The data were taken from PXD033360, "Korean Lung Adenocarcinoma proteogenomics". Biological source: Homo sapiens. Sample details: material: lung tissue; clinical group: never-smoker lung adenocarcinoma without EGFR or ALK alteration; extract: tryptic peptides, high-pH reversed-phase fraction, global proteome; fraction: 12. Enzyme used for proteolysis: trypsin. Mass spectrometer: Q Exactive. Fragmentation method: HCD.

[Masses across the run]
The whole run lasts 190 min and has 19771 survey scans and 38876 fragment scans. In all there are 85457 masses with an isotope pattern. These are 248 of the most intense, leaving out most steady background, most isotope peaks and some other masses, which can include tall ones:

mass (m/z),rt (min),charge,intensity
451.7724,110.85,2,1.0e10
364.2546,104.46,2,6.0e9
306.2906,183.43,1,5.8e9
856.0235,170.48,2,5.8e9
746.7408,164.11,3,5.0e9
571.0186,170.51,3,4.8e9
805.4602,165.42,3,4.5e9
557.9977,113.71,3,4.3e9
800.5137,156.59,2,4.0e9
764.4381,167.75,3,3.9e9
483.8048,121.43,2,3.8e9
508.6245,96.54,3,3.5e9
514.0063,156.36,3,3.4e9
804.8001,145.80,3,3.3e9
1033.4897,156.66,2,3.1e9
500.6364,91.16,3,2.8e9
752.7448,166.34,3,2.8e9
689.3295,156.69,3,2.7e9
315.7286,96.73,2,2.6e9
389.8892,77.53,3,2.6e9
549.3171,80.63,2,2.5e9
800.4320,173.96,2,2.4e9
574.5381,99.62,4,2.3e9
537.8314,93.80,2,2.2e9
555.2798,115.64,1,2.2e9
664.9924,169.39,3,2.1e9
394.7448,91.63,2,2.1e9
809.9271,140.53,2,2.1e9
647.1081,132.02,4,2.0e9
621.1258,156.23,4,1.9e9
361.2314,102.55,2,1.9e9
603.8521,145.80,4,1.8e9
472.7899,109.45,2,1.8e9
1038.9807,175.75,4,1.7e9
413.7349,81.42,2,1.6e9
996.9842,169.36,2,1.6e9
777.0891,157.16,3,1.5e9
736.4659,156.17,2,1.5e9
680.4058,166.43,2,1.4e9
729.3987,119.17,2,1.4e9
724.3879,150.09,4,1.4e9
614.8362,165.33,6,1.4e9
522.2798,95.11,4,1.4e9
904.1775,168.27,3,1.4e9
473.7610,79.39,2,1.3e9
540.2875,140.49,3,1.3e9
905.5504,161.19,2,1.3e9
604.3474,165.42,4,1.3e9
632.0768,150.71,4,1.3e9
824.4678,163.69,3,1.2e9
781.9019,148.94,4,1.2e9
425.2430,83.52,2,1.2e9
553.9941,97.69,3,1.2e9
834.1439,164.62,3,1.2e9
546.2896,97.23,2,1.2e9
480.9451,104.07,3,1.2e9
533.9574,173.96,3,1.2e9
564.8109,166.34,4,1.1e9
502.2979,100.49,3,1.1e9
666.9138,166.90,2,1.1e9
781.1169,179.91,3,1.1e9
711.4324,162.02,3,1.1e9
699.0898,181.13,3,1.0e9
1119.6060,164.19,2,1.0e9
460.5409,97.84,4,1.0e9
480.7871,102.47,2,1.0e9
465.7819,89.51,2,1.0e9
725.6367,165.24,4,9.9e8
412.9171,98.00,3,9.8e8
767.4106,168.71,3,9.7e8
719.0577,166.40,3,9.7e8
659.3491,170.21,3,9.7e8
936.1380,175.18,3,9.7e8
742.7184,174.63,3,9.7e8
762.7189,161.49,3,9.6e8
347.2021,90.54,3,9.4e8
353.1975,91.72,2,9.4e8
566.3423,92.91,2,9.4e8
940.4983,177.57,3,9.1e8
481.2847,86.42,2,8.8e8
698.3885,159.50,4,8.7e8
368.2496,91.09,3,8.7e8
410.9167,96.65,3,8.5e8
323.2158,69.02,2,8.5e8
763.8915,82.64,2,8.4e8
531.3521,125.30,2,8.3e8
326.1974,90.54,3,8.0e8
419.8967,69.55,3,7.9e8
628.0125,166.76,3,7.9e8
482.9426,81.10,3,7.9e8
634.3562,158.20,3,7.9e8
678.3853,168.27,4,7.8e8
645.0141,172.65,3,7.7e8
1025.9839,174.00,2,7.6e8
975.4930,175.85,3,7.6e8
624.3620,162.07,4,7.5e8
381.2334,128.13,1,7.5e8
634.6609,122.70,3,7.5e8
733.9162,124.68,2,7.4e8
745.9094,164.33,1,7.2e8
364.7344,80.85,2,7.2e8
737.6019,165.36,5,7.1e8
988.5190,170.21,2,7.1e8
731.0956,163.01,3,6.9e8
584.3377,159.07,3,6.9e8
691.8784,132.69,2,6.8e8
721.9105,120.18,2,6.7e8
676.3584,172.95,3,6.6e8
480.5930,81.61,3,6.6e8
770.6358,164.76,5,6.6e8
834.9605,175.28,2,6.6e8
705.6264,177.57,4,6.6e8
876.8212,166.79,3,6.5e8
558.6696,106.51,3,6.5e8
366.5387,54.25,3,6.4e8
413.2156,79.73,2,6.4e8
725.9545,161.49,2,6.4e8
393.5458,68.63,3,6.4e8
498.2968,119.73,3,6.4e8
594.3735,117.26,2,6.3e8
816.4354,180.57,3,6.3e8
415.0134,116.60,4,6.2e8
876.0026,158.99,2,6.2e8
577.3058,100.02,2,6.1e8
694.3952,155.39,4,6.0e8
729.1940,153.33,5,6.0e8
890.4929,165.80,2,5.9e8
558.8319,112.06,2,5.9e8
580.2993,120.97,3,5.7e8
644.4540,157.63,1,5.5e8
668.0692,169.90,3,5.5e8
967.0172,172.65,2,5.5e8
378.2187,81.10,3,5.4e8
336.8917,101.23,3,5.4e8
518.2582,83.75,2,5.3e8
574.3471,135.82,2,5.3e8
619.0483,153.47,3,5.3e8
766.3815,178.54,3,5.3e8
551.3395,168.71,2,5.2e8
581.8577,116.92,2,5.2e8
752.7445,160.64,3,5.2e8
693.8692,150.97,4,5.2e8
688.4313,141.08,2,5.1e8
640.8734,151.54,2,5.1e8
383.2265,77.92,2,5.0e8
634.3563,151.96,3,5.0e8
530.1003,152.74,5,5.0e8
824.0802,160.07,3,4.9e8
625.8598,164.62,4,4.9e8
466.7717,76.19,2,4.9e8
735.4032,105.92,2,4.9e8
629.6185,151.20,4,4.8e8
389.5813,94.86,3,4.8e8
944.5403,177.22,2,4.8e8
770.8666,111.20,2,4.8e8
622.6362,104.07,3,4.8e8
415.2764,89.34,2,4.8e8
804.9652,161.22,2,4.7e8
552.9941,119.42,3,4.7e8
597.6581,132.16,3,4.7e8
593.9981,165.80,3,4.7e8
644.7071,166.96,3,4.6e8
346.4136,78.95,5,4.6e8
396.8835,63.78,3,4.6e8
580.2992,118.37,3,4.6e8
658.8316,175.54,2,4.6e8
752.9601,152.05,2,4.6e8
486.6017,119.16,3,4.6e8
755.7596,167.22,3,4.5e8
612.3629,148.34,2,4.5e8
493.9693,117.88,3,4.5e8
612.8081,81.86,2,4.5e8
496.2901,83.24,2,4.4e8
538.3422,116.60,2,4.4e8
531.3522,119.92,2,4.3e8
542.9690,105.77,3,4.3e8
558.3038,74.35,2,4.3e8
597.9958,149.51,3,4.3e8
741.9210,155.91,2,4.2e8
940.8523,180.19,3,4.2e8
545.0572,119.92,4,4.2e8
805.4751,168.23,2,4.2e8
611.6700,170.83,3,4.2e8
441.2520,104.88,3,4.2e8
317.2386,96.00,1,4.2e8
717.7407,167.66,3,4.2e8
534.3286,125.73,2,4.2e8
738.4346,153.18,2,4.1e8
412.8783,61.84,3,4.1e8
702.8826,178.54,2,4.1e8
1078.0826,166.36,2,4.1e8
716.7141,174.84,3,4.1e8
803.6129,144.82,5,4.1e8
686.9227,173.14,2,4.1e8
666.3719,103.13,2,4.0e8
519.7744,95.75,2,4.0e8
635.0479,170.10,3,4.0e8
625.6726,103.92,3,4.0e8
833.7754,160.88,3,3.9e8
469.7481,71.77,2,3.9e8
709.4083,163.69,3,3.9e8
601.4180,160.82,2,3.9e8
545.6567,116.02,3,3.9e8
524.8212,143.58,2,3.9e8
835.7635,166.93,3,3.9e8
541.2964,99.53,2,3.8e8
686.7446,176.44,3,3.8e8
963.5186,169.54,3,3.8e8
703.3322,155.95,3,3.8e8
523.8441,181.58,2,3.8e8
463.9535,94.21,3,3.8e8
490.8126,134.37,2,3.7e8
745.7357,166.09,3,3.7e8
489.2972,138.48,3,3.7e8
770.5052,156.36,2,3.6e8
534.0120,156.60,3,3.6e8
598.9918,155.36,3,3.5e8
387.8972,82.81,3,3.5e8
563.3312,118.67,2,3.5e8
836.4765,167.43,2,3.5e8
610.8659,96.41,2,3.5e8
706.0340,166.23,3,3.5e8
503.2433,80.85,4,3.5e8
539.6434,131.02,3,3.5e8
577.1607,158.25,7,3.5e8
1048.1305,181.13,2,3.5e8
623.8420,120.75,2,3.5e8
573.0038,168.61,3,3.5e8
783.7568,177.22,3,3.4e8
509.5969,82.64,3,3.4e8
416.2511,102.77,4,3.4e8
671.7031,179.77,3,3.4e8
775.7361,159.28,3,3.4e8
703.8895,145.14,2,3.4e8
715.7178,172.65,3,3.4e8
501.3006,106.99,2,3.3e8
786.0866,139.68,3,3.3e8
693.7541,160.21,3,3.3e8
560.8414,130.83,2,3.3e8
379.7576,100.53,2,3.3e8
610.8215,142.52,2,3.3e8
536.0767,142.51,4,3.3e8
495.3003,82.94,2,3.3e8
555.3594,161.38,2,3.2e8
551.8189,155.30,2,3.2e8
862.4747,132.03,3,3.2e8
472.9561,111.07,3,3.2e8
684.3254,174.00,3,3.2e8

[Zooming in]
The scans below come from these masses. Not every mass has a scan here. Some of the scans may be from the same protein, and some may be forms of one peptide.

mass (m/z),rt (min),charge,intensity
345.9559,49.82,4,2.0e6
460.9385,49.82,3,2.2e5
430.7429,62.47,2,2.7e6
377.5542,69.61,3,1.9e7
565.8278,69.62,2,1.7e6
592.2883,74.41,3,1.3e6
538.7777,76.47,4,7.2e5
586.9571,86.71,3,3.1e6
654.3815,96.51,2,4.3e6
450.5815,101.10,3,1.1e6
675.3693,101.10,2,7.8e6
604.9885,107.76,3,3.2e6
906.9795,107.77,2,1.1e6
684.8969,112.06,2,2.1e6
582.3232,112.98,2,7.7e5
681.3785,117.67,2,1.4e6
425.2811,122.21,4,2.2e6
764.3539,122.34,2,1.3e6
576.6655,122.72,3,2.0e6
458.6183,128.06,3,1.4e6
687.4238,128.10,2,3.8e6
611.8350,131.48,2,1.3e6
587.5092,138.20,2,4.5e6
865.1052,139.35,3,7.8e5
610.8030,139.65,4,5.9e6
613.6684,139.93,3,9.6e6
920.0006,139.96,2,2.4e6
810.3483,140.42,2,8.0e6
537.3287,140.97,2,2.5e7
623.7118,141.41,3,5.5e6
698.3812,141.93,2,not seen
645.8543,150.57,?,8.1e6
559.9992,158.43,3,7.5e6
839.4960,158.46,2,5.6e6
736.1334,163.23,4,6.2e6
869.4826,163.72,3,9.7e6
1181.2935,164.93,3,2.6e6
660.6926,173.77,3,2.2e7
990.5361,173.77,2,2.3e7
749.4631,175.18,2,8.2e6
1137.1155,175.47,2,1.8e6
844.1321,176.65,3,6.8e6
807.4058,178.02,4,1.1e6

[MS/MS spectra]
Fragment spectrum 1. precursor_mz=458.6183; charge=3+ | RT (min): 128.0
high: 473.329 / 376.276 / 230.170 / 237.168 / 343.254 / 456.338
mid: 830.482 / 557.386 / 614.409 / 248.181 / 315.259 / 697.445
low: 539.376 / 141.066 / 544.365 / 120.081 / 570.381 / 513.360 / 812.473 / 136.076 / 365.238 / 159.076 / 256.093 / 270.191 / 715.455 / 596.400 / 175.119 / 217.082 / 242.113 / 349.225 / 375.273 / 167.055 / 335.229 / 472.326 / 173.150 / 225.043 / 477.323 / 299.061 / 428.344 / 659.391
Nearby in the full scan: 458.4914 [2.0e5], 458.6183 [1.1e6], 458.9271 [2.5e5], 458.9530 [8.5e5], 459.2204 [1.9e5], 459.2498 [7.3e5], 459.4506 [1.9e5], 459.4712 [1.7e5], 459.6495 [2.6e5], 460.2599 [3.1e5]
Putative peptide: [TMT6plex]-ILTGTDAPK[TMT6plex]
Assignment confidence: firm
Ions assigned: {"int TG-H2O": 141.066, "int TG": 159.076, "int TD": 217.082, "cleaved tag": 230.170, "y2 2+": 237.168, "a1": 315.259, "b1": 343.254, "y1": 376.276, "a2": 428.344, "b2": 456.338, "y2": 473.329, "b3-H2O": 539.376, "y3": 544.365, "b3": 557.386, "b4-H2O": 596.400, "b4": 614.409, "y4": 659.391, "b5-H2O": 697.445, "b5": 715.455, "b6-H2O": 812.473, "b6": 830.482}

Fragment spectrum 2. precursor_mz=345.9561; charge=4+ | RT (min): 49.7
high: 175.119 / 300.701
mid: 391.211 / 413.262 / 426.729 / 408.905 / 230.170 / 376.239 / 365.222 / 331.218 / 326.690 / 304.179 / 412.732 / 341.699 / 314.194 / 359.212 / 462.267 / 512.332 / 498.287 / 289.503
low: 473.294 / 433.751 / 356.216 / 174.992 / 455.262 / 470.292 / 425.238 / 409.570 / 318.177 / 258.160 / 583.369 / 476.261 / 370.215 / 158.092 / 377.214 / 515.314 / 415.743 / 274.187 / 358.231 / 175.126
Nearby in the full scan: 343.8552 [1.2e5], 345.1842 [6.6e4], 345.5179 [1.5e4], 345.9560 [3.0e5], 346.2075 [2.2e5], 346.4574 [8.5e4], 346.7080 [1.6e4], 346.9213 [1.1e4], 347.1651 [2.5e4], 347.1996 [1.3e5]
Putative peptide: [TMT6plex]-ERHEAVVRR
Assignment confidence: firm
Ions assigned: {"y1-NH3": 158.092, "y1": 175.119, "cleaved tag": 230.170, "b2 2+": 258.160, "y7 3+": 289.503, "y5 2+": 300.701, "y2-NH3": 314.194, "b3-NH3 2+": 318.177, "b3 2+": 326.690, "y2": 331.218, "parent-NH3 4+": 341.699, "y6-H2O 2+": 356.216, "b1": 359.212, "y6 2+": 365.222, "b4 2+": 391.211, "y3-NH3": 413.262, "y7-NH3 2+": 425.238, "b5 2+": 426.729, "y7 2+": 433.751, "b6 2+": 476.261, "b2-NH3": 498.287, "y4-NH3": 512.332, "b2": 515.314, "y5-NH3": 583.369}

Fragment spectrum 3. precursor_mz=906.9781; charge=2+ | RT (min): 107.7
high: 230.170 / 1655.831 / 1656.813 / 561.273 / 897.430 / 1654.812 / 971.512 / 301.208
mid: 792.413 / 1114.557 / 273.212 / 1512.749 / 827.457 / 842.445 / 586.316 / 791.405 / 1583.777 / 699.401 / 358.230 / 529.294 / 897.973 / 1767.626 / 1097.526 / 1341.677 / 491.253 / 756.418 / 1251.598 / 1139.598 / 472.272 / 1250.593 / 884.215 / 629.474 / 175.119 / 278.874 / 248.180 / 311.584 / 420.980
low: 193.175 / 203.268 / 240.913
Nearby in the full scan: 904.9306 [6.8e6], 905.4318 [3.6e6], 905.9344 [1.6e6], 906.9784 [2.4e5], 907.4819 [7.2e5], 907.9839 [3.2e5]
Putative peptide: [TMT6plex]-AGGGGGLGAGSPALSGGQGR
Assignment confidence: firm
Ions assigned: {"y1": 175.119, "cleaved tag": 230.170, "a1": 273.212, "b1": 301.208, "b2": 358.230, "b4": 472.272, "b5": 529.294, "y6": 561.273, "b6": 586.316, "b7": 699.401, "b8": 756.418, "b9": 827.457, "y9": 842.445, "parent-H2O 2+": 897.973, "b11": 971.512, "y13-NH3": 1097.526, "y13": 1114.557, "b13": 1139.598, "y16": 1341.677, "y19": 1512.749}

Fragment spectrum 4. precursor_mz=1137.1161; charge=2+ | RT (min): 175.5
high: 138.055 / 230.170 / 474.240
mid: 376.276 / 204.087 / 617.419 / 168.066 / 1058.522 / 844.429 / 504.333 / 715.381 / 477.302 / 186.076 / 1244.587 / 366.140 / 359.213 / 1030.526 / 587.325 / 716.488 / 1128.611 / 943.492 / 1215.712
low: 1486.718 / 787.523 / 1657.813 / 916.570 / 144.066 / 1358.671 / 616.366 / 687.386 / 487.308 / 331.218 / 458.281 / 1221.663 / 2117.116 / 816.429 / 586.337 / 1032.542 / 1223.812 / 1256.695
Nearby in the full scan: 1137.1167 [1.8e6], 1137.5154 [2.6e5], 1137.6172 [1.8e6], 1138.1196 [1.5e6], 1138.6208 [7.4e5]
Putative peptide: [TMT6plex]-EDLQEVDGEIEAVLQK[TMT6plex]
Assignment confidence: firm
Ions assigned: {"cleaved tag": 230.170, "a1": 331.218, "b1": 359.213, "y1": 376.276, "b2": 474.240, "y2-NH3": 487.308, "y2": 504.333, "b3": 587.325, "y3": 617.419, "a4": 687.386, "b4": 715.381, "y4": 716.488, "y5": 787.523, "a5": 816.429, "b5": 844.429, "y6": 916.570, "b6": 943.492, "a7": 1030.526, "b7": 1058.522, "parent-NH3 2+": 1128.611, "y9": 1215.712, "b9": 1244.587, "b11": 1486.718}

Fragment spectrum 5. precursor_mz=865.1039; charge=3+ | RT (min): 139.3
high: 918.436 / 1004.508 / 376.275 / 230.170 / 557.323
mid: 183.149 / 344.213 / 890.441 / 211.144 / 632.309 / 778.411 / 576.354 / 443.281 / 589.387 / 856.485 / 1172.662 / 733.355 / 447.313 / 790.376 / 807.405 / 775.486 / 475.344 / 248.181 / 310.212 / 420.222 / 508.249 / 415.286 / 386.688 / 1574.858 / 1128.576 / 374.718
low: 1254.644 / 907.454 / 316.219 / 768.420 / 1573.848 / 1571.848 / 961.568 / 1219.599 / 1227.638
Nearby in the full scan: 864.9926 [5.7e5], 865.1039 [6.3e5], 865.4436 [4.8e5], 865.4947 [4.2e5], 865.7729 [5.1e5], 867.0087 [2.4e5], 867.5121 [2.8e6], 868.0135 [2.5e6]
Putative peptide: [TMT6plex]-EASDTGQPIVFSQPESDEAK[TMT6plex]
Assignment confidence: firm
Ions assigned: {"int PI-CO": 183.149, "int PI": 211.144, "cleaved tag": 230.170, "int PIV": 310.212, "y1": 376.275, "y2": 447.313, "y3": 576.354, "b4": 632.309, "b5": 733.355, "y5": 778.411, "b6": 790.376, "a7": 890.441, "y6": 907.454, "b7": 918.436, "y7": 1004.508, "b9": 1128.576, "y9": 1219.599, "b10": 1227.638}

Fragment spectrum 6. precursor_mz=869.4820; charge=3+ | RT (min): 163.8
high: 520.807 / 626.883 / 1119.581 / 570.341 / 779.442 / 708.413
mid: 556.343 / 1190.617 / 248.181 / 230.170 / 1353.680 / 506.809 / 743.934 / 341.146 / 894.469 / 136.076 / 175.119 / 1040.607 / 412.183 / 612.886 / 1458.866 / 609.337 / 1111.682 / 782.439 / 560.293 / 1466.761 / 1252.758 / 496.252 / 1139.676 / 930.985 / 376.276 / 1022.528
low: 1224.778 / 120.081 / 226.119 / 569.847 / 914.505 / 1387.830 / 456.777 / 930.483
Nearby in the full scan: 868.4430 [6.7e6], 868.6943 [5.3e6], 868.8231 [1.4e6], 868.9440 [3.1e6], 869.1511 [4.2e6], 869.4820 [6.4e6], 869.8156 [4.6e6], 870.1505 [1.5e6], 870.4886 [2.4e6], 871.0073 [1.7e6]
Putative peptide: [TMT6plex]-SSRPAALQVLYAPQDAVLSSFR via the M+1 peak
Assignment confidence: firm
Ions assigned: {"imm(F)": 120.081, "imm(Y)": 136.076, "y1": 175.119, "int PQ": 226.119, "cleaved tag": 230.170, "int PQD": 341.146, "int APQD": 412.183, "b7 2+": 456.777, "y4": 496.252, "b8 2+": 520.807, "y10 2+": 560.293, "b9 2+": 570.341, "y5": 609.337, "b10 2+": 626.883, "b12 2+": 743.934, "y7": 779.442, "b6-NH3": 782.439, "y8": 894.469, "y9": 1022.528, "b8": 1040.607, "a9": 1111.682, "y10": 1119.581, "b9": 1139.676, "y11": 1190.617, "b10": 1252.758, "y12": 1353.680, "y13": 1466.761}

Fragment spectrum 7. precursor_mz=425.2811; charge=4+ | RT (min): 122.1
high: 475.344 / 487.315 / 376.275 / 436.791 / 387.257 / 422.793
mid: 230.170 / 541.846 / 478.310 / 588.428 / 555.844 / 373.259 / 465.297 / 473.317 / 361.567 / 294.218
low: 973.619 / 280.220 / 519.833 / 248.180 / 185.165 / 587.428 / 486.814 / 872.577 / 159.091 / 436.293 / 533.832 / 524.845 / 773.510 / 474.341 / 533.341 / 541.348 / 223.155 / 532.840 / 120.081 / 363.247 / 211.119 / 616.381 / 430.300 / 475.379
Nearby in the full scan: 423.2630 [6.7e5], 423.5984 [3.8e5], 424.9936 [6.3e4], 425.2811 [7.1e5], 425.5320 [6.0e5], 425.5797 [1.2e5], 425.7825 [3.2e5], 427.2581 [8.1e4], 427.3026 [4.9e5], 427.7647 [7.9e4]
Putative peptide: [TMT6plex]-K[TMT6plex]WVTHLVK[TMT6plex]
Assignment confidence: firm
Ions assigned: {"imm(W)": 159.091, "cleaved tag": 230.170, "b1 2+": 294.218, "y4 2+": 363.247, "y1": 376.275, "b2 2+": 387.257, "b3 2+": 436.791, "y2": 475.344, "b4-H2O 2+": 478.310, "b4 2+": 487.315, "b5 2+": 555.844, "b1": 587.428, "y3": 588.428, "b2": 773.510, "b3": 872.577, "b4": 973.619}

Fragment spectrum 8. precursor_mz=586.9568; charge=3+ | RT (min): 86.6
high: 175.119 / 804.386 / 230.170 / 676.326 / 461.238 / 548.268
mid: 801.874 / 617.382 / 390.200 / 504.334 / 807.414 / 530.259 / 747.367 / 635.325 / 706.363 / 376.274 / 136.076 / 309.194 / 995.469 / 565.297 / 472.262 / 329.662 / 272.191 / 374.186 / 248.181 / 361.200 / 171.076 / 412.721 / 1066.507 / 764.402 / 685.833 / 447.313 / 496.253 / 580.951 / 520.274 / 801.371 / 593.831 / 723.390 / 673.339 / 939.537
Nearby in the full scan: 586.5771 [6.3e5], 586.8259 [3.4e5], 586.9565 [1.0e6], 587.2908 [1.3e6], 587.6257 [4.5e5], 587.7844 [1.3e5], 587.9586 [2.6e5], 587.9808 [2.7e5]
Putative peptide: [TMT6plex]-C[Carbamidomethyl]ASQAGMTAYGTRR
Assignment confidence: firm
Ions assigned: {"imm(Y)": 136.076, "y1": 175.119, "cleaved tag": 230.170, "b1": 390.200, "y7 2+": 412.721, "b2": 461.238, "y4-NH3": 472.262, "a3": 520.274, "b3-H2O": 530.259, "b3": 548.268, "parent-H2O 3+": 580.951, "y5-NH3": 635.325, "b4": 676.326, "y6-NH3": 706.363, "y6": 723.390, "b5": 747.367, "b6": 804.386, "y7-NH3": 807.414, "y9-NH3": 995.469, "y10-NH3": 1066.507}

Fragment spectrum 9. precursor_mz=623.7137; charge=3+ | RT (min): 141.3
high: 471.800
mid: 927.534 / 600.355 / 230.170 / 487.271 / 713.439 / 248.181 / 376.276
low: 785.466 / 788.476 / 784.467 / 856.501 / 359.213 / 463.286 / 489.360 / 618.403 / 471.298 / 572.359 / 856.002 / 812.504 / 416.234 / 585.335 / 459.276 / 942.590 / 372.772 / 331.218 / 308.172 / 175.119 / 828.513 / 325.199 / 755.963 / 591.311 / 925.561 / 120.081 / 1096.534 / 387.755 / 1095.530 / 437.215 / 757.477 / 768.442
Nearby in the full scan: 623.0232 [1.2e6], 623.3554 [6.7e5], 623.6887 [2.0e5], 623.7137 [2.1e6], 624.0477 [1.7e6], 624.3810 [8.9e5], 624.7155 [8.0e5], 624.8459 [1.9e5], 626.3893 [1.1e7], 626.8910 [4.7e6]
Putative peptide: [TMT6plex]-EGAIIVDPARELK[TMT6plex]
Assignment confidence: firm
Ions assigned: {"cleaved tag": 230.170, "int PAR": 325.199, "a1": 331.218, "b1": 359.213, "y1": 376.276, "y4 2+": 387.755, "b2": 416.234, "a3": 459.276, "y6-NH3 2+": 463.286, "y6 2+": 471.800, "b3": 487.271, "y2": 489.360, "a4": 572.359, "b4": 600.355, "y3": 618.403, "b5": 713.439, "y12 2+": 755.963, "y4-NH3": 757.477, "b6": 812.504, "y5-NH3": 828.513, "y6-NH3": 925.561, "b7": 927.534, "y6": 942.590}

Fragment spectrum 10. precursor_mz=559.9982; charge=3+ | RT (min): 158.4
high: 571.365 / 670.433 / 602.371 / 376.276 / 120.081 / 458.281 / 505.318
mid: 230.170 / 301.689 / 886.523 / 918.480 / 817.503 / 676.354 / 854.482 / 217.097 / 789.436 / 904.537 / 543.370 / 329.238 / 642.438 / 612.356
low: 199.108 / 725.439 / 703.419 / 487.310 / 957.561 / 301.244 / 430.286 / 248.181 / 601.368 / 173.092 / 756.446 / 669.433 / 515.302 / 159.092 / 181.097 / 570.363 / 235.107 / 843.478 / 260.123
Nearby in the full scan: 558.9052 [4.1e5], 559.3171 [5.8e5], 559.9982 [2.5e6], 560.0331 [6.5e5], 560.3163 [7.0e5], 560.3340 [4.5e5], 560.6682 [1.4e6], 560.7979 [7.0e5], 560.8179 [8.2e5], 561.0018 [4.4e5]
Putative peptide: [TMT6plex]-VELVFSATPEK[TMT6plex]
Assignment confidence: firm
Ions assigned: {"imm(F)": 120.081, "int AT": 173.092, "int TP-H2O": 181.097, "int TP": 199.108, "int FS-H2O": 217.097, "cleaved tag": 230.170, "int FS": 235.107, "int SAT": 260.123, "a1": 301.244, "y3 2+": 301.689, "b1": 329.238, "y1": 376.276, "a2": 430.286, "b2": 458.281, "y2-H2O": 487.310, "y2": 505.318, "a3": 543.370, "b3": 571.365, "y3": 602.371, "a4": 642.438, "b4": 670.433, "y4": 703.419, "y5-H2O": 756.446, "b5": 817.503, "y6-H2O": 843.478, "b6-H2O": 886.523, "b6": 904.537, "b7-H2O": 957.561}

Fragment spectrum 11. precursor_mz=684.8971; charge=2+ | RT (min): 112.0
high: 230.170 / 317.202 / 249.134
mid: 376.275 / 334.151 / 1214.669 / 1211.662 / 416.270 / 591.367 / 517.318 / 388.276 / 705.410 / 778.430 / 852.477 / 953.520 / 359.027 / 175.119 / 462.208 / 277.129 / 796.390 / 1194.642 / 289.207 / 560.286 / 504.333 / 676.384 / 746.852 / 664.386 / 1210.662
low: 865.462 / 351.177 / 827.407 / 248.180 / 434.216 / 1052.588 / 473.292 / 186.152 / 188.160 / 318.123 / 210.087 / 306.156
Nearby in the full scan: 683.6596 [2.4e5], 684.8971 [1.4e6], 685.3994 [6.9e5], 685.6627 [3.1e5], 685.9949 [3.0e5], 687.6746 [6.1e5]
Putative peptide: [TMT6plex]-SVTFNSQK[TMT6plex]
Assignment confidence: firm
Ions assigned: {"cleaved tag": 230.170, "a1": 289.207, "b1": 317.202, "y1": 376.275, "a2": 388.276, "b2": 416.270, "y2": 504.333, "b3": 517.318, "y3": 591.367, "b4": 664.386, "parent-NH3 2+": 676.384, "y4": 705.410, "b5": 778.430, "y5": 852.477, "b6": 865.462, "y6": 953.520, "y7": 1052.588}

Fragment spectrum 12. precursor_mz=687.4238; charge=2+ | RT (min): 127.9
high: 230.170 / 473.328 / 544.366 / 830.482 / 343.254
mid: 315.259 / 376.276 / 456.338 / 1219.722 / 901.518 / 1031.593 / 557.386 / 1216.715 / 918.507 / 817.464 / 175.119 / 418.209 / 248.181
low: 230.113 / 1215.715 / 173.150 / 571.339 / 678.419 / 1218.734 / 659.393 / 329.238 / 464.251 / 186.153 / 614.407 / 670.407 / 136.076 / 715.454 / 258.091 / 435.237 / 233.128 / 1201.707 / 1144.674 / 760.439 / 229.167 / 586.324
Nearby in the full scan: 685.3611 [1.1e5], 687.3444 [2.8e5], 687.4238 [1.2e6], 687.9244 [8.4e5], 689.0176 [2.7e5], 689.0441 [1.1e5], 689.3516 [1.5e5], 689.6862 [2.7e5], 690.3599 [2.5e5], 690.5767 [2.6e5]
Same neutral mass as scan 1, in a different charge state and at about the same time. The peaks in common include that scan's b3, b4, b5, b6, y1, y2, y3 and y4.
Putative peptide: [TMT6plex]-ILTGTDAPK[TMT6plex]
Assignment confidence: firm
Ions assigned: {"cleaved tag": 230.170, "a1": 315.259, "b1": 343.254, "y1": 376.276, "b2": 456.338, "y2": 473.328, "y3": 544.366, "b3": 557.386, "b4": 614.407, "y4": 659.393, "parent-H2O 2+": 678.419, "b5": 715.454, "y5": 760.439, "y6": 817.464, "b6": 830.482, "b7": 901.518, "y7": 918.507, "y8": 1031.593}

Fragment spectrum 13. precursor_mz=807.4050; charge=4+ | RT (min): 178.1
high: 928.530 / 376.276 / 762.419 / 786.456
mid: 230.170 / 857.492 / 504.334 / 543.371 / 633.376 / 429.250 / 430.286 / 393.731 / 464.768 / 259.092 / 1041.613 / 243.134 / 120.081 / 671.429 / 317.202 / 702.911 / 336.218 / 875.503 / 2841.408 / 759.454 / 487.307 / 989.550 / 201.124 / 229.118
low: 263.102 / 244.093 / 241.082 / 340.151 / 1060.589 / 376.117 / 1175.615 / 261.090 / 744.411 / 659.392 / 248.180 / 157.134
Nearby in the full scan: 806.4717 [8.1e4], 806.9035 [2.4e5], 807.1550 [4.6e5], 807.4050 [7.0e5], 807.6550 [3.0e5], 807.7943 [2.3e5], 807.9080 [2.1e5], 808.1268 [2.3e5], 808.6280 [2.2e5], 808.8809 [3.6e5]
Putative peptide: [TMT6plex]-SLLQDAAIEEVEMEDFDANIEEQK[TMT6plex] via the M+2 peak
Assignment confidence: firm
Ions assigned: {"imm(F)": 120.081, "int EV-CO": 201.124, "int EV": 229.118, "cleaved tag": 230.170, "int EE-H2O": 241.082, "int IE": 243.134, "int QD": 244.093, "int EE": 259.092, "int EM": 261.090, "int DF": 263.102, "b1": 317.202, "int MED": 376.117, "y1": 376.276, "y5-H2O 2+": 429.250, "b2": 430.286, "y2-NH3": 487.307, "y2": 504.334, "b3": 543.371, "y3": 633.376, "b4": 671.429, "y4-H2O": 744.411, "y4": 762.419, "b5": 786.456, "b6": 857.492, "y5": 875.503, "b7": 928.530, "y6": 989.550, "b8": 1041.613, "y7": 1060.589, "y8": 1175.615}

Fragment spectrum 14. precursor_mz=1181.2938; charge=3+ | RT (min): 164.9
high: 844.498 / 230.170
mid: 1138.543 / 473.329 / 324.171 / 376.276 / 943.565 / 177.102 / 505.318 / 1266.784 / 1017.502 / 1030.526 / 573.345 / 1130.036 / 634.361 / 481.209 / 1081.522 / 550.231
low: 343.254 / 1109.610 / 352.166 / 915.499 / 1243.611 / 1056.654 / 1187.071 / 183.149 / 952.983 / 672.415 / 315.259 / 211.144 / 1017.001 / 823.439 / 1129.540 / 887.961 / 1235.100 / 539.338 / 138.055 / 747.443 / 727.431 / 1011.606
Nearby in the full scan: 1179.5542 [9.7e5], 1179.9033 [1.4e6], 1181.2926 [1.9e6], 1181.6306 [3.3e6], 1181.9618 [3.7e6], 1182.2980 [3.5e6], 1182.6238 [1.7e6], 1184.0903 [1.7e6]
Putative peptide: [TMT6plex]-LTEVQDDK[TMT6plex]EEEEEENPLLVPLEEK[TMT6plex]
Assignment confidence: firm
Ions assigned: {"int PL-CO": 183.149, "int PL": 211.144, "cleaved tag": 230.170, "a1": 315.259, "b1": 343.254, "y1": 376.276, "y2": 505.318, "b3": 573.345, "y3": 634.361, "b4": 672.415, "y4": 747.443, "b10 2+": 823.439, "y5": 844.498, "b11 2+": 887.961, "b6": 915.499, "y6": 943.565, "b13 2+": 1017.001, "b13 2+ iso1": 1017.502, "b7": 1030.526, "y7": 1056.654, "b14 2+": 1081.522, "b15-H2O 2+": 1129.540, "b15-NH3 2+": 1130.036, "b15 2+": 1138.543, "b16 2+": 1187.071, "b17-NH3 2+": 1235.100, "b17 2+": 1243.611, "y9": 1266.784}

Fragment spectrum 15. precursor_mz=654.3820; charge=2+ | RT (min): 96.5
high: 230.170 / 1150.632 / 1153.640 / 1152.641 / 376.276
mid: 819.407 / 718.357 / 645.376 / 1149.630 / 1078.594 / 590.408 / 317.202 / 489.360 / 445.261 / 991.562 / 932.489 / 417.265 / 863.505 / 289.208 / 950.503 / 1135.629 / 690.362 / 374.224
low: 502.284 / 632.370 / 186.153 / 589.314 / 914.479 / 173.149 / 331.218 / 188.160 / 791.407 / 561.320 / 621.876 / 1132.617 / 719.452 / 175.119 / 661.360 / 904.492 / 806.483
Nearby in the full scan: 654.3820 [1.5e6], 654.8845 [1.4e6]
Putative peptide: [TMT6plex]-SGAGSETLK[TMT6plex]
Assignment confidence: firm
Ions assigned: {"cleaved tag": 230.170, "a1": 289.208, "b1": 317.202, "b2": 374.224, "y1": 376.276, "a3": 417.265, "b3": 445.261, "y2": 489.360, "b4": 502.284, "a5": 561.320, "b5": 589.314, "y3": 590.408, "parent-H2O 2+": 645.376, "a6": 690.362, "b6": 718.357, "y4": 719.452, "a7": 791.407, "y5": 806.483, "b7": 819.407, "y6": 863.505, "a8": 904.492, "b8-H2O": 914.479, "b8": 932.489, "y8": 991.562}

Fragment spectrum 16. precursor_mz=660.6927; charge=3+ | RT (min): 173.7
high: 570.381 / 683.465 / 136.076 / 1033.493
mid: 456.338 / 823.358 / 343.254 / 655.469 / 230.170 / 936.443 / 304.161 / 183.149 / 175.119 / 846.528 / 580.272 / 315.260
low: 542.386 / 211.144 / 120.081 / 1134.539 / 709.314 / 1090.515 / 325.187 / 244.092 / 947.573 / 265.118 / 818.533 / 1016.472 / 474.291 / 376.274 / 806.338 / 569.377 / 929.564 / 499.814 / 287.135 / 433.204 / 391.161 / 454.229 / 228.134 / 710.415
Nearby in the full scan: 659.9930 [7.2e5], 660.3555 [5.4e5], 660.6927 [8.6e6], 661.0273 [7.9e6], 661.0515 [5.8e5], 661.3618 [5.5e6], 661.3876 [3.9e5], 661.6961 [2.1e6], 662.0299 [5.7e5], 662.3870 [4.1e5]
Putative peptide: [TMT6plex]-ILNLYTPLNEFEER
Assignment confidence: firm
Ions assigned: {"imm(F)": 120.081, "imm(Y)": 136.076, "y1": 175.119, "int PL-CO": 183.149, "int PL": 211.144, "int LN": 228.134, "cleaved tag": 230.170, "int NE": 244.092, "int YT": 265.118, "y2-NH3": 287.135, "y2": 304.161, "a1": 315.260, "int PLN": 325.187, "b1": 343.254, "int NEF": 391.161, "y3": 433.204, "int PLNE": 454.229, "b2": 456.338, "a3": 542.386, "b3": 570.381, "y4": 580.272, "a4": 655.469, "b4": 683.465, "y5": 709.314, "y6-NH3": 806.338, "a5": 818.533, "y6": 823.358, "b5": 846.528, "b6-H2O": 929.564, "y7": 936.443, "b6": 947.573, "y8-NH3": 1016.472, "y8": 1033.493, "y9": 1134.539}

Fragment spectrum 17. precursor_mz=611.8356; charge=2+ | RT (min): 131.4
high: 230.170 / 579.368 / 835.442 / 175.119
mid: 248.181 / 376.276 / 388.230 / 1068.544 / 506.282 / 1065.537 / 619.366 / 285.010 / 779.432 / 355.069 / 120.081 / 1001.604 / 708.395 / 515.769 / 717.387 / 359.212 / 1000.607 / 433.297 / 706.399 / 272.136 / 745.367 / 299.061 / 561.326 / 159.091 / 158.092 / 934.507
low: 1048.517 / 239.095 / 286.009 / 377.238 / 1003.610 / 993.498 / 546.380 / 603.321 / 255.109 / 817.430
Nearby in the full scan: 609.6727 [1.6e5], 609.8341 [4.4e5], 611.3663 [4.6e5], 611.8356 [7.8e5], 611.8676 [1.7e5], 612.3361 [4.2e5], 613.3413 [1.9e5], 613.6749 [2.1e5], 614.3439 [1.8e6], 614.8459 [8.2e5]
Putative peptide: [TMT6plex]-FEISEVNR
Assignment confidence: fair
Alternatives: [TMT6plex]-EFLTDVNR, speculative
Another sequence also explains some of the peaks.
Ions assigned, assuming the first: {"imm(F)": 120.081, "y1-NH3": 158.092, "y1": 175.119, "cleaved tag": 230.170, "y2-NH3": 272.136, "b1": 377.238, "y3": 388.230, "b2": 506.282, "parent-NH3 2+": 603.321, "b3": 619.366, "b4": 706.399, "y6": 717.387, "b5-H2O": 817.430, "b5": 835.442, "b6": 934.507}

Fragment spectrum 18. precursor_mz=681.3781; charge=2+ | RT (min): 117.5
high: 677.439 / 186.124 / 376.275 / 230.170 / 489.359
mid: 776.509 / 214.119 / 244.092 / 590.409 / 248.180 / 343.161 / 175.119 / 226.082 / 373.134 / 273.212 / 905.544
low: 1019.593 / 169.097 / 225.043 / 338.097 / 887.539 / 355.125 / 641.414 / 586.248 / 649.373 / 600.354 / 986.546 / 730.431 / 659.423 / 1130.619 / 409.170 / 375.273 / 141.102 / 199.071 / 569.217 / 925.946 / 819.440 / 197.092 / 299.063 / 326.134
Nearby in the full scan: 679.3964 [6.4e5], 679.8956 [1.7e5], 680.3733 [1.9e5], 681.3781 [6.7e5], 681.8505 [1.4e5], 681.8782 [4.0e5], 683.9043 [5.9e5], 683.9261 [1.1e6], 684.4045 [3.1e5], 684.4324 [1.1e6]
Putative peptide: NVENEVSTLK[TMT6plex]
Assignment confidence: firm
Ions assigned: {"a2": 186.124, "b2-NH3": 197.092, "b2": 214.119, "int EN-H2O": 226.082, "cleaved tag": 230.170, "int EN": 244.092, "b3-NH3": 326.134, "b3": 343.161, "int ENE-H2O": 355.125, "int ENE": 373.134, "y1": 376.275, "y2": 489.359, "b5-NH3": 569.217, "b5": 586.248, "y3": 590.409, "y4-H2O": 659.423, "y4": 677.439, "y5": 776.509, "y6-H2O": 887.539, "y6": 905.544, "y7": 1019.593, "y8-H2O": 1130.619}

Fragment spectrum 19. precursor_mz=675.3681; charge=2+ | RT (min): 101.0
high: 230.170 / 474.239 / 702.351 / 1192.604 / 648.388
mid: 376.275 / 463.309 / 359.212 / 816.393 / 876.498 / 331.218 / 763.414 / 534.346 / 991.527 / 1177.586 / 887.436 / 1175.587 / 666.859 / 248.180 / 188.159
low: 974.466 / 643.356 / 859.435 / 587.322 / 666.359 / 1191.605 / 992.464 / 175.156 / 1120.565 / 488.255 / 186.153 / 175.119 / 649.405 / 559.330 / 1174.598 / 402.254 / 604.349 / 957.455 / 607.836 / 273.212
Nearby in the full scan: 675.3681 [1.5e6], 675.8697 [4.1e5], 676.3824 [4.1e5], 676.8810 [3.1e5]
Putative peptide: [TMT6plex]-EDLDNASK[TMT6plex]
Assignment confidence: firm
Ions assigned: {"cleaved tag": 230.170, "a1": 331.218, "b1": 359.212, "y1": 376.275, "y2": 463.309, "b2": 474.239, "y3": 534.346, "a3": 559.330, "b3": 587.322, "y4": 648.388, "parent-H2O 2+": 666.359, "parent-NH3 2+": 666.859, "b4": 702.351, "y5": 763.414, "b5": 816.393, "a6": 859.435, "y6": 876.498, "b6": 887.436, "b7": 974.466, "y7": 991.527}

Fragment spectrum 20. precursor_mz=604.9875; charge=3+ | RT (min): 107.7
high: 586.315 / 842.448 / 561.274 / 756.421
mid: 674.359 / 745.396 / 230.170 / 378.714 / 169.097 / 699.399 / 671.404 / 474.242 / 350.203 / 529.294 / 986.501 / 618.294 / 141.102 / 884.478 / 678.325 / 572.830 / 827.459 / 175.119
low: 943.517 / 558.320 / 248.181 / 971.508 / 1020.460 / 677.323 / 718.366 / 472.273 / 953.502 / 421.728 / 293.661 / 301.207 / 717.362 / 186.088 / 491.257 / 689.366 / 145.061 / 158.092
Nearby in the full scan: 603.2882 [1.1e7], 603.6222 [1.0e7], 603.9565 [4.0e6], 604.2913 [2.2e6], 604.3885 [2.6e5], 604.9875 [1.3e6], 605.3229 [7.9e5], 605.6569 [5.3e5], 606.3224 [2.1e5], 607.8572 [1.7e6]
The same neutral mass as scan 3, at another charge and at about the same time. Recurring here: that scan's b6, b7, b8, b9, b11, y1, y6 and y9.
Putative peptide: [TMT6plex]-AGGGGGLGAGSPALSGGQGR
Assignment confidence: firm
Ions assigned: {"int PA-CO": 141.102, "int GS": 145.061, "y1-NH3": 158.092, "int PA": 169.097, "y1": 175.119, "int GQ": 186.088, "cleaved tag": 230.170, "b1": 301.207, "y9 2+": 421.728, "b4": 472.273, "y5": 474.242, "b5": 529.294, "a6": 558.320, "y6": 561.274, "b6": 586.315, "a7": 671.404, "y7": 674.359, "b7": 699.399, "y8": 745.396, "b8": 756.421, "b9": 827.459, "y9": 842.448, "b10": 884.478, "a11": 943.517, "b11-H2O": 953.502, "b11": 971.508, "y11": 986.501}

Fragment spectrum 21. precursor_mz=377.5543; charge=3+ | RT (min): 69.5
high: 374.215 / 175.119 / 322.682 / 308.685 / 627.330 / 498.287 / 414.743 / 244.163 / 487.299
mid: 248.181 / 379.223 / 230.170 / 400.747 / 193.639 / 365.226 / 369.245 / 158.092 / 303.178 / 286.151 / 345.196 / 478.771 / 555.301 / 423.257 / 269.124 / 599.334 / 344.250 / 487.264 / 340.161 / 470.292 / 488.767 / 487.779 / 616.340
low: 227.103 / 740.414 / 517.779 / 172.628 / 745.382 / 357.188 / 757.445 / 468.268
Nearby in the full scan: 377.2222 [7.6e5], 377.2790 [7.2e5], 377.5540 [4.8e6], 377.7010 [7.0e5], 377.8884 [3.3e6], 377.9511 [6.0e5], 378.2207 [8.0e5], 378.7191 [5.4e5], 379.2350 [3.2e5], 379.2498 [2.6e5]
Putative peptide: [TMT6plex]-REELAQR
Assignment confidence: firm
Ions assigned: {"y1-NH3": 158.092, "y1": 175.119, "b1 2+": 193.639, "cleaved tag": 230.170, "y2-NH3": 286.151, "y2": 303.178, "b3 2+": 322.682, "y3-NH3": 357.188, "y3": 374.215, "b4 2+": 379.223, "b5 2+": 414.743, "b6 2+": 478.771, "y4": 487.299, "b2-NH3": 498.287, "y5": 616.340, "b3-NH3": 627.330, "b4-NH3": 740.414, "y6": 745.382, "b4": 757.445}

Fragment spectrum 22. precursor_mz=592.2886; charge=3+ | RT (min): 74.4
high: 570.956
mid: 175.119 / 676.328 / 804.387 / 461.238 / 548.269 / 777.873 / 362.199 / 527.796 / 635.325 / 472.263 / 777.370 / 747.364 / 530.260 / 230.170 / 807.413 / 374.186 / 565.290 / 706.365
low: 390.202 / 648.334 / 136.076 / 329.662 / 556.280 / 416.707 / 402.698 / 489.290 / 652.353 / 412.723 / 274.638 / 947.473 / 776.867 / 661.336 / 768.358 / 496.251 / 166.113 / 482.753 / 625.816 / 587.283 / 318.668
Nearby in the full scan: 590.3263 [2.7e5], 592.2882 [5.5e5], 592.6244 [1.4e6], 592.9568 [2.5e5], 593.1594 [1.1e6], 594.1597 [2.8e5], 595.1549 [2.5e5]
Against scan 8, this peptide measures about 16.00 Da heavier. Recurring here: that scan's b1, b2, b3, b4, b5, b6, y1 and y7 2+.
Putative peptide: [TMT6plex]-C[Carbamidomethyl]ASQAGM[Oxidation]TAYGTRR
Assignment confidence: firm
Ions assigned: {"imm(Y)": 136.076, "y2 2+": 166.113, "y1": 175.119, "cleaved tag": 230.170, "y6 2+": 362.199, "b1": 390.202, "y7 2+": 412.723, "b2": 461.238, "y4-NH3": 472.263, "y4": 489.290, "b3-H2O": 530.260, "b3": 548.269, "parent-CH4SO 3+": 570.956, "y5-NH3": 635.325, "a4": 648.334, "y5": 652.353, "b4": 676.328, "y6-NH3": 706.365, "b5": 747.364, "b6": 804.387, "y7-NH3": 807.413}

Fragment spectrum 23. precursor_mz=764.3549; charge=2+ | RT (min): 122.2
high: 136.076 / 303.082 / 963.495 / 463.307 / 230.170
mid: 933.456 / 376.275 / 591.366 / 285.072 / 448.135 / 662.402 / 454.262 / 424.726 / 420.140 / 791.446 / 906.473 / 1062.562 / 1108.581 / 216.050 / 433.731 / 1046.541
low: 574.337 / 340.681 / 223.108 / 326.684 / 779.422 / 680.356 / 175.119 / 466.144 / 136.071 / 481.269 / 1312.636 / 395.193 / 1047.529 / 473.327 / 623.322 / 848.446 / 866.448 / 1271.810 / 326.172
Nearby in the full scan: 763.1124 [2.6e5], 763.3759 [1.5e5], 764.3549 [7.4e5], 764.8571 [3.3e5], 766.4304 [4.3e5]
Putative peptide: no reliable match

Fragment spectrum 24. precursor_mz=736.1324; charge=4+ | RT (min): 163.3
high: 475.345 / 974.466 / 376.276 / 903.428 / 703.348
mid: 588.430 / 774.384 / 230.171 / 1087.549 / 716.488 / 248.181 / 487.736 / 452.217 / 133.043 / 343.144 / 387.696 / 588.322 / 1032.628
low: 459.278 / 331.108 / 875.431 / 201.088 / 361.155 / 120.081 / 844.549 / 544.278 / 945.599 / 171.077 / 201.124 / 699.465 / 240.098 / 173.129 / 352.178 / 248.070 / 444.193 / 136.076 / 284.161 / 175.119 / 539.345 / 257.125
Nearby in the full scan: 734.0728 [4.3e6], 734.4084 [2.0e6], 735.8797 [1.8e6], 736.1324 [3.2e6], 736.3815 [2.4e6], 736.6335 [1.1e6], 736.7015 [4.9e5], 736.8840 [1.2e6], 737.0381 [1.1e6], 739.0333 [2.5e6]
Putative peptide: [TMT6plex]-TQEDAEAIC[Carbamidomethyl]SLC[Carbamidomethyl]TSLSTQQIVK[TMT6plex] via the M+1 peak
Assignment confidence: firm
Ions assigned: {"imm(C(cam))": 133.043, "int SL-CO": 173.129, "int AE": 201.088, "int SL": 201.124, "cleaved tag": 230.171, "int C[Carbamidomethyl]S": 248.070, "int QQ": 257.125, "int IC[Carbamidomethyl]S-H2O": 343.144, "int IC[Carbamidomethyl]S": 361.155, "y1": 376.276, "b2": 459.278, "y2": 475.345, "b3": 588.322, "y3": 588.430, "y4-NH3": 699.465, "b4": 703.348, "y4": 716.488, "b5": 774.384, "y5": 844.549, "a6": 875.431, "b6": 903.428, "y6": 945.599, "b7": 974.466, "y7": 1032.628, "b8": 1087.549}

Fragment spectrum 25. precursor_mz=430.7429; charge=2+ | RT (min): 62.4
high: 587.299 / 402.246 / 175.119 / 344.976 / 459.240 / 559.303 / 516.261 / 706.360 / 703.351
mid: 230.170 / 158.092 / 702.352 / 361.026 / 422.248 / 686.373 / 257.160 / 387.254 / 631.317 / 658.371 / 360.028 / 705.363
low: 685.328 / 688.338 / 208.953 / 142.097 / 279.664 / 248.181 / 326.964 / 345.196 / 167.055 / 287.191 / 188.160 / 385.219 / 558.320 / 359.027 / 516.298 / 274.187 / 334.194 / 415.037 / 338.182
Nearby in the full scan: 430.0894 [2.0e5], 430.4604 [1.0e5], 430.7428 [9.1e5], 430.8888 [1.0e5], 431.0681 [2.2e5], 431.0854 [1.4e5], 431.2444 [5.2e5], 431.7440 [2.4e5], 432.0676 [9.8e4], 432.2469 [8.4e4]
Putative peptide: [TMT6plex]-GGDGAVR
Assignment confidence: firm
Ions assigned: {"y1-NH3": 158.092, "y1": 175.119, "cleaved tag": 230.170, "y2-NH3": 257.160, "y2": 274.187, "b1": 287.191, "y4-NH3": 385.219, "y4": 402.246, "b3": 459.240, "b4": 516.261, "a5": 559.303, "b5": 587.299, "a6": 658.371, "b6": 686.373}

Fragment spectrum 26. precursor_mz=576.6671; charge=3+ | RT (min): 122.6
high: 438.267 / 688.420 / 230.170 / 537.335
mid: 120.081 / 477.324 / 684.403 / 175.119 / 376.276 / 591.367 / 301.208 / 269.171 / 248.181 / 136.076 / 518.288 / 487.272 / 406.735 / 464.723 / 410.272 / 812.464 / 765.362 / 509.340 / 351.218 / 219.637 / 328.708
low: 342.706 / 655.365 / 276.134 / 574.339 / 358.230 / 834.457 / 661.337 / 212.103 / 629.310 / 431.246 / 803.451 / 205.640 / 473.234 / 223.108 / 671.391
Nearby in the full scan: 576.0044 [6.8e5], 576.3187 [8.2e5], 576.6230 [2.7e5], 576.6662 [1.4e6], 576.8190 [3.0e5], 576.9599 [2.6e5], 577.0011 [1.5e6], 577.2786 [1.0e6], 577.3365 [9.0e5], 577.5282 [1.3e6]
Putative peptide: [TMT6plex]-AHVFQIDPNTK[TMT6plex]
Assignment confidence: firm
Ions assigned: {"imm(F)": 120.081, "int PN": 212.103, "b2 2+": 219.637, "cleaved tag": 230.170, "b3 2+": 269.171, "int FQ": 276.134, "b1": 301.208, "b4 2+": 342.706, "y1": 376.276, "b5 2+": 406.735, "a2": 410.272, "b2": 438.267, "y2": 477.324, "a3": 509.340, "b3": 537.335, "y3-NH3": 574.339, "y3": 591.367, "y4-NH3": 671.391, "b4": 684.403, "y4": 688.420, "y5": 803.451, "b5": 812.464}

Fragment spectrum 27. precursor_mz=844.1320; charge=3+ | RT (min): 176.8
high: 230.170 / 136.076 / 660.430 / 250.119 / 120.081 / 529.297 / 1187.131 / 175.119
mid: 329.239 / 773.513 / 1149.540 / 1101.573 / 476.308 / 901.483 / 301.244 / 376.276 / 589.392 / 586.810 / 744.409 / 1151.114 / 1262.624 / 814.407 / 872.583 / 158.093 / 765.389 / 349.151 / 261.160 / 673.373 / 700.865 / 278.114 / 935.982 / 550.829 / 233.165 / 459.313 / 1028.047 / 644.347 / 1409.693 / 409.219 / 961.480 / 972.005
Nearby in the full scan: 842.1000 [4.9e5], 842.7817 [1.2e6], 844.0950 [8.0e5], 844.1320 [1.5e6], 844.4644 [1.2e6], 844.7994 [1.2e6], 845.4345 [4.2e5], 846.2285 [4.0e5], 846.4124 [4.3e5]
Putative peptide: [TMT6plex]-VFLALVEEVEDRGTVVAQGGGR
Assignment confidence: firm
Ions assigned: {"imm(F)": 120.081, "y1-NH3": 158.093, "y1": 175.119, "cleaved tag": 230.170, "int FL-CO": 233.165, "int FL": 261.160, "a1": 301.244, "b1": 329.239, "b2": 476.308, "y11 2+": 529.297, "y12 2+": 586.810, "b3": 589.392, "y7": 644.347, "b4": 660.430, "y14 2+": 700.865, "y15 2+": 765.389, "b5": 773.513, "b6": 872.583, "y10": 901.483, "y18 2+": 935.982, "y20 2+": 1028.047, "y21 2+": 1101.573}

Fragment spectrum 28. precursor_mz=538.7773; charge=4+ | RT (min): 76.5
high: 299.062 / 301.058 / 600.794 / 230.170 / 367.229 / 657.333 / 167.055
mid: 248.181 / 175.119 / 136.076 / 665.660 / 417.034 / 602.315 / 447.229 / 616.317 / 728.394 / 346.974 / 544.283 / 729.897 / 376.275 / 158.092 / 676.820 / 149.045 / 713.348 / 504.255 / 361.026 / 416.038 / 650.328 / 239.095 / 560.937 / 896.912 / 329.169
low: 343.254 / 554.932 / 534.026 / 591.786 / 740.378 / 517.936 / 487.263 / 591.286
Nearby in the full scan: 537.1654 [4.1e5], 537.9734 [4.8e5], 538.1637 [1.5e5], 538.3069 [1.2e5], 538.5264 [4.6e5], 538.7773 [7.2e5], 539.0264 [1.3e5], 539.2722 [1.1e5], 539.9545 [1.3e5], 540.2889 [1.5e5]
Putative peptide: [TMT6plex]-LEGNRGNSSSYRGPGQSR via the M+1 peak
Assignment confidence: good
Ions assigned: {"imm(Y)": 136.076, "y1-NH3": 158.092, "y1": 175.119, "cleaved tag": 230.170, "b1": 343.254, "y4": 447.229, "y9 2+": 504.255, "parent-H2O 4+": 534.026, "y5": 544.283, "y11 2+": 591.286, "y11 2+ iso1": 591.786, "b10 2+": 616.317, "y13 2+": 676.820, "y7-NH3": 740.378}

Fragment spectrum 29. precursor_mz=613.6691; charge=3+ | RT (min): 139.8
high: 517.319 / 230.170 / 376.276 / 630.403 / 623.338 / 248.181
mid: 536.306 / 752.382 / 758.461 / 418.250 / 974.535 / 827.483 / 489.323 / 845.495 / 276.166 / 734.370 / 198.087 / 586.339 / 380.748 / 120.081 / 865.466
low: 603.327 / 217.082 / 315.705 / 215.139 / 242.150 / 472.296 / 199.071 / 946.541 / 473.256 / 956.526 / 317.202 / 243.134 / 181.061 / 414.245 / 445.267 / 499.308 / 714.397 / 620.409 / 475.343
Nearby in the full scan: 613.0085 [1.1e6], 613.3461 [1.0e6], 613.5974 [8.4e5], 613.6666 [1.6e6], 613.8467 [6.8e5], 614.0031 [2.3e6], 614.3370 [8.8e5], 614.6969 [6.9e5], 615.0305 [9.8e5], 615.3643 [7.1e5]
Putative peptide: [TMT6plex]-STVLQSELESC[Carbamidomethyl]K[TMT6plex]
Assignment confidence: firm
Ions assigned: {"int SE-H2O": 199.071, "int EL-CO": 215.139, "int SE": 217.082, "cleaved tag": 230.170, "int LQ": 242.150, "int EL": 243.134, "b1": 317.202, "y1": 376.276, "b2": 418.250, "a3": 489.323, "b3-H2O": 499.308, "b3": 517.319, "y2": 536.306, "y3": 623.338, "b4": 630.403, "y4-H2O": 734.370, "y4": 752.382, "b5": 758.461, "b6-H2O": 827.483, "b6": 845.495, "y5": 865.466, "a7": 946.541, "b7-H2O": 956.526, "b7": 974.535}

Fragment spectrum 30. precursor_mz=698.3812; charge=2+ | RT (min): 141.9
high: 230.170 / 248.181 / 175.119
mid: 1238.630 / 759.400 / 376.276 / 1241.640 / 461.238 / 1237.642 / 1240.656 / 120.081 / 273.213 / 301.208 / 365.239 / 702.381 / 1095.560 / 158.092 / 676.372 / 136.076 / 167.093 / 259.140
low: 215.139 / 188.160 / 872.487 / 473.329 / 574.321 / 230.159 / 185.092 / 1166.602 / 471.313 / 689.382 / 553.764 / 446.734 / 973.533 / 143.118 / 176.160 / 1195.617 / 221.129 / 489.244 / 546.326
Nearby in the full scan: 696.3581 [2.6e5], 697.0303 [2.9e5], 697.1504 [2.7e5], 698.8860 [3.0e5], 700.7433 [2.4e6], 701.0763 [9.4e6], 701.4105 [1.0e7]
Putative peptide: [TMT6plex]-AC[Carbamidomethyl]LQGITFTR
Assignment confidence: firm
Ions assigned: {"imm(F)": 120.081, "y1-NH3": 158.092, "y1": 175.119, "cleaved tag": 230.170, "y2-NH3": 259.140, "a1": 273.213, "b1": 301.208, "b2": 461.238, "a3": 546.326, "b3": 574.321, "y6-H2O": 676.372, "parent-H2O 2+": 689.382, "b4": 702.381, "b5": 759.400, "b6": 872.487, "b7": 973.533, "y9": 1095.560}

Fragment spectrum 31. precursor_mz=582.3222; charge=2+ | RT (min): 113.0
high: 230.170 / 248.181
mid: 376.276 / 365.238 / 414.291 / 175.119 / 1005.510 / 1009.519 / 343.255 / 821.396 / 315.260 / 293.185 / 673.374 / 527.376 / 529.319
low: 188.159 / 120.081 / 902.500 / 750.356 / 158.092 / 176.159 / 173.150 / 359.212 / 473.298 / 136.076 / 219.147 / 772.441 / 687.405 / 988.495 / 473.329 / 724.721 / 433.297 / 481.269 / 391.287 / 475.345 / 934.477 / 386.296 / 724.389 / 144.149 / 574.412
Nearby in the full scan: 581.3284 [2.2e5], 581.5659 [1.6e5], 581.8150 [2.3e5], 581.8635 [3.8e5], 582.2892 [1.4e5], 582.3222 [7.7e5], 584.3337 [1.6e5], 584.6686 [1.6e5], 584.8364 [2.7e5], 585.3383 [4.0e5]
Putative peptide: [TMT6plex]-LAIC[Carbamidomethyl]TGGSR
Assignment confidence: firm
Ions assigned: {"y1-NH3": 158.092, "y1": 175.119, "cleaved tag": 230.170, "a1": 315.260, "b1": 343.255, "a2": 386.296, "b2": 414.291, "b3": 527.376, "b4": 687.405, "y7": 750.356, "y8": 821.396, "b7": 902.500}

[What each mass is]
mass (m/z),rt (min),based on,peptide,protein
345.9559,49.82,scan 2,[TMT6plex]-ERHEAVVRR,MAP7
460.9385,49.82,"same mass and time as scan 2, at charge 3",[TMT6plex]-ERHEAVVRR,MAP7
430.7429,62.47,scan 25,[TMT6plex]-GGDGAVR,MAP7
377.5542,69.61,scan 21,[TMT6plex]-REELAQR,MAP7 (or a close relative)
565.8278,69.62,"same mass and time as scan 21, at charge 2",[TMT6plex]-REELAQR,MAP7 (or a close relative)
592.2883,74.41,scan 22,[TMT6plex]-C[Carbamidomethyl]ASQAGM[Oxidation]TAYGTRR,CNN3
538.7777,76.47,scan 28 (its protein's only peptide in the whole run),[TMT6plex]-LEGNRGNSSSYRGPGQSR via the M+1 peak,YLPM1 (rests on one peptide)
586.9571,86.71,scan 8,[TMT6plex]-C[Carbamidomethyl]ASQAGMTAYGTRR,CNN3
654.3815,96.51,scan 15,[TMT6plex]-SGAGSETLK[TMT6plex],NUBPL
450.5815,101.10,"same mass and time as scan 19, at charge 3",[TMT6plex]-EDLDNASK[TMT6plex],TNS3
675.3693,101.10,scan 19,[TMT6plex]-EDLDNASK[TMT6plex],TNS3
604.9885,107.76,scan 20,[TMT6plex]-AGGGGGLGAGSPALSGGQGR,RAB12
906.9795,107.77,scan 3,[TMT6plex]-AGGGGGLGAGSPALSGGQGR,RAB12
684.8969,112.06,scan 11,[TMT6plex]-SVTFNSQK[TMT6plex],SIGLEC1
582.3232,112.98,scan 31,[TMT6plex]-LAIC[Carbamidomethyl]TGGSR,WRAP73
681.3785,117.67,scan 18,NVENEVSTLK[TMT6plex],ROCK1
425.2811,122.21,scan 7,[TMT6plex]-K[TMT6plex]WVTHLVK[TMT6plex],ROCK1
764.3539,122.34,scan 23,no label,-
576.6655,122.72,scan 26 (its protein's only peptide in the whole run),[TMT6plex]-AHVFQIDPNTK[TMT6plex],HOMER1 (or a close relative) (rests on one peptide)
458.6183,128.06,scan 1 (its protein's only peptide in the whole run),[TMT6plex]-ILTGTDAPK[TMT6plex],SMARCA4 (rests on one peptide)
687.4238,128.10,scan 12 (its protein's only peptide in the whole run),[TMT6plex]-ILTGTDAPK[TMT6plex],SMARCA4 (rests on one peptide)
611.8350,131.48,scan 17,[TMT6plex]-FEISEVNR (uncertain),"SIGLEC1, if the peptide is right"
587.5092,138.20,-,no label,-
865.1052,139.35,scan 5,[TMT6plex]-EASDTGQPIVFSQPESDEAK[TMT6plex],NUBPL
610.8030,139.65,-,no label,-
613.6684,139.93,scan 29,[TMT6plex]-STVLQSELESC[Carbamidomethyl]K[TMT6plex],RABGGTA
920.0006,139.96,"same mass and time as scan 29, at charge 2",[TMT6plex]-STVLQSELESC[Carbamidomethyl]K[TMT6plex],RABGGTA
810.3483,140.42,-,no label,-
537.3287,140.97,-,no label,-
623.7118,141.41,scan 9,[TMT6plex]-EGAIIVDPARELK[TMT6plex],UNC45A
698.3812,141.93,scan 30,[TMT6plex]-AC[Carbamidomethyl]LQGITFTR,WRAP73
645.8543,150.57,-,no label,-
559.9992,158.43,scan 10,[TMT6plex]-VELVFSATPEK[TMT6plex],TNS3
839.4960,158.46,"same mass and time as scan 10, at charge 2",[TMT6plex]-VELVFSATPEK[TMT6plex],TNS3
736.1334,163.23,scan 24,[TMT6plex]-TQEDAEAIC[Carbamidomethyl]SLC[Carbamidomethyl]TSLSTQQIVK[TMT6plex] via the M+1 peak,MYO5B
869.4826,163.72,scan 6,[TMT6plex]-SSRPAALQVLYAPQDAVLSSFR via the M+1 peak,SIGLEC1
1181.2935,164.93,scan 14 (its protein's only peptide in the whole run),[TMT6plex]-LTEVQDDK[TMT6plex]EEEEEENPLLVPLEEK[TMT6plex],FTSJ3 (rests on one peptide)
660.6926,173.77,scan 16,[TMT6plex]-ILNLYTPLNEFEER,MYO5B
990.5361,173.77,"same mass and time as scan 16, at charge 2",[TMT6plex]-ILNLYTPLNEFEER,MYO5B
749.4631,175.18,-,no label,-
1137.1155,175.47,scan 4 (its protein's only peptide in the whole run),[TMT6plex]-EDLQEVDGEIEAVLQK[TMT6plex],NVL (rests on one peptide)
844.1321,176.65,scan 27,[TMT6plex]-VFLALVEEVEDRGTVVAQGGGR,UNC45A
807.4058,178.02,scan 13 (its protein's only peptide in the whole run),[TMT6plex]-SLLQDAAIEEVEMEDFDANIEEQK[TMT6plex] via the M+2 peak,YLPM1 (rests on one peptide)

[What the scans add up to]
- Scans 2, 21 and 25: 3 peptides of Ensconsin (MAP7, Q14244). These scans cover residues 13-19, 137-145 and 512-518 of its 749 residues. 1 of the peptides could also come from a close relative.
- Scans 5 and 15: 2 peptides of Iron-sulfur cluster transfer protein NUBPL (NUBPL, Q8TB37). These scans cover residues 38-46 and 282-301 of its 319 residues.
- Scans 6 and 11: 2 peptides of Sialoadhesin (SIGLEC1, Q9BZZ2). These scans cover residues 183-190 and 1334-1355 of its 1709 residues. Scan 17 may belong here too.
- Scans 7 and 18: 2 peptides of Rho-associated protein kinase 1 (ROCK1, Q13464). These scans cover residues 511-520 and 1307-1314 of its 1354 residues.
- Scans 9 and 27: 2 peptides of Protein unc-45 homolog A (UNC45A, Q9H3U1). These scans cover residues 280-292 and 670-691 of its 944 residues.
- Scans 10 and 19: 2 peptides of Tensin-3 (TNS3, Q68CZ2). These scans cover residues 277-284 and 294-304 of its 1445 residues.
- Scans 13 and 28: 2 peptides of YLP motif-containing protein 1 (YLPM1, P49750). These scans cover residues 1010-1027 and 2001-2024 of its 2146 residues.
- Scans 16 and 24: 2 peptides of Unconventional myosin-Vb (MYO5B, Q9ULV0). These scans cover residues 1753-1788 of its 1848 residues.
- Scans 30 and 31: 2 peptides of WD repeat-containing protein WRAP73 (WRAP73, Q9P2S5). These scans cover residues 134-143 and 388-396 of its 460 residues.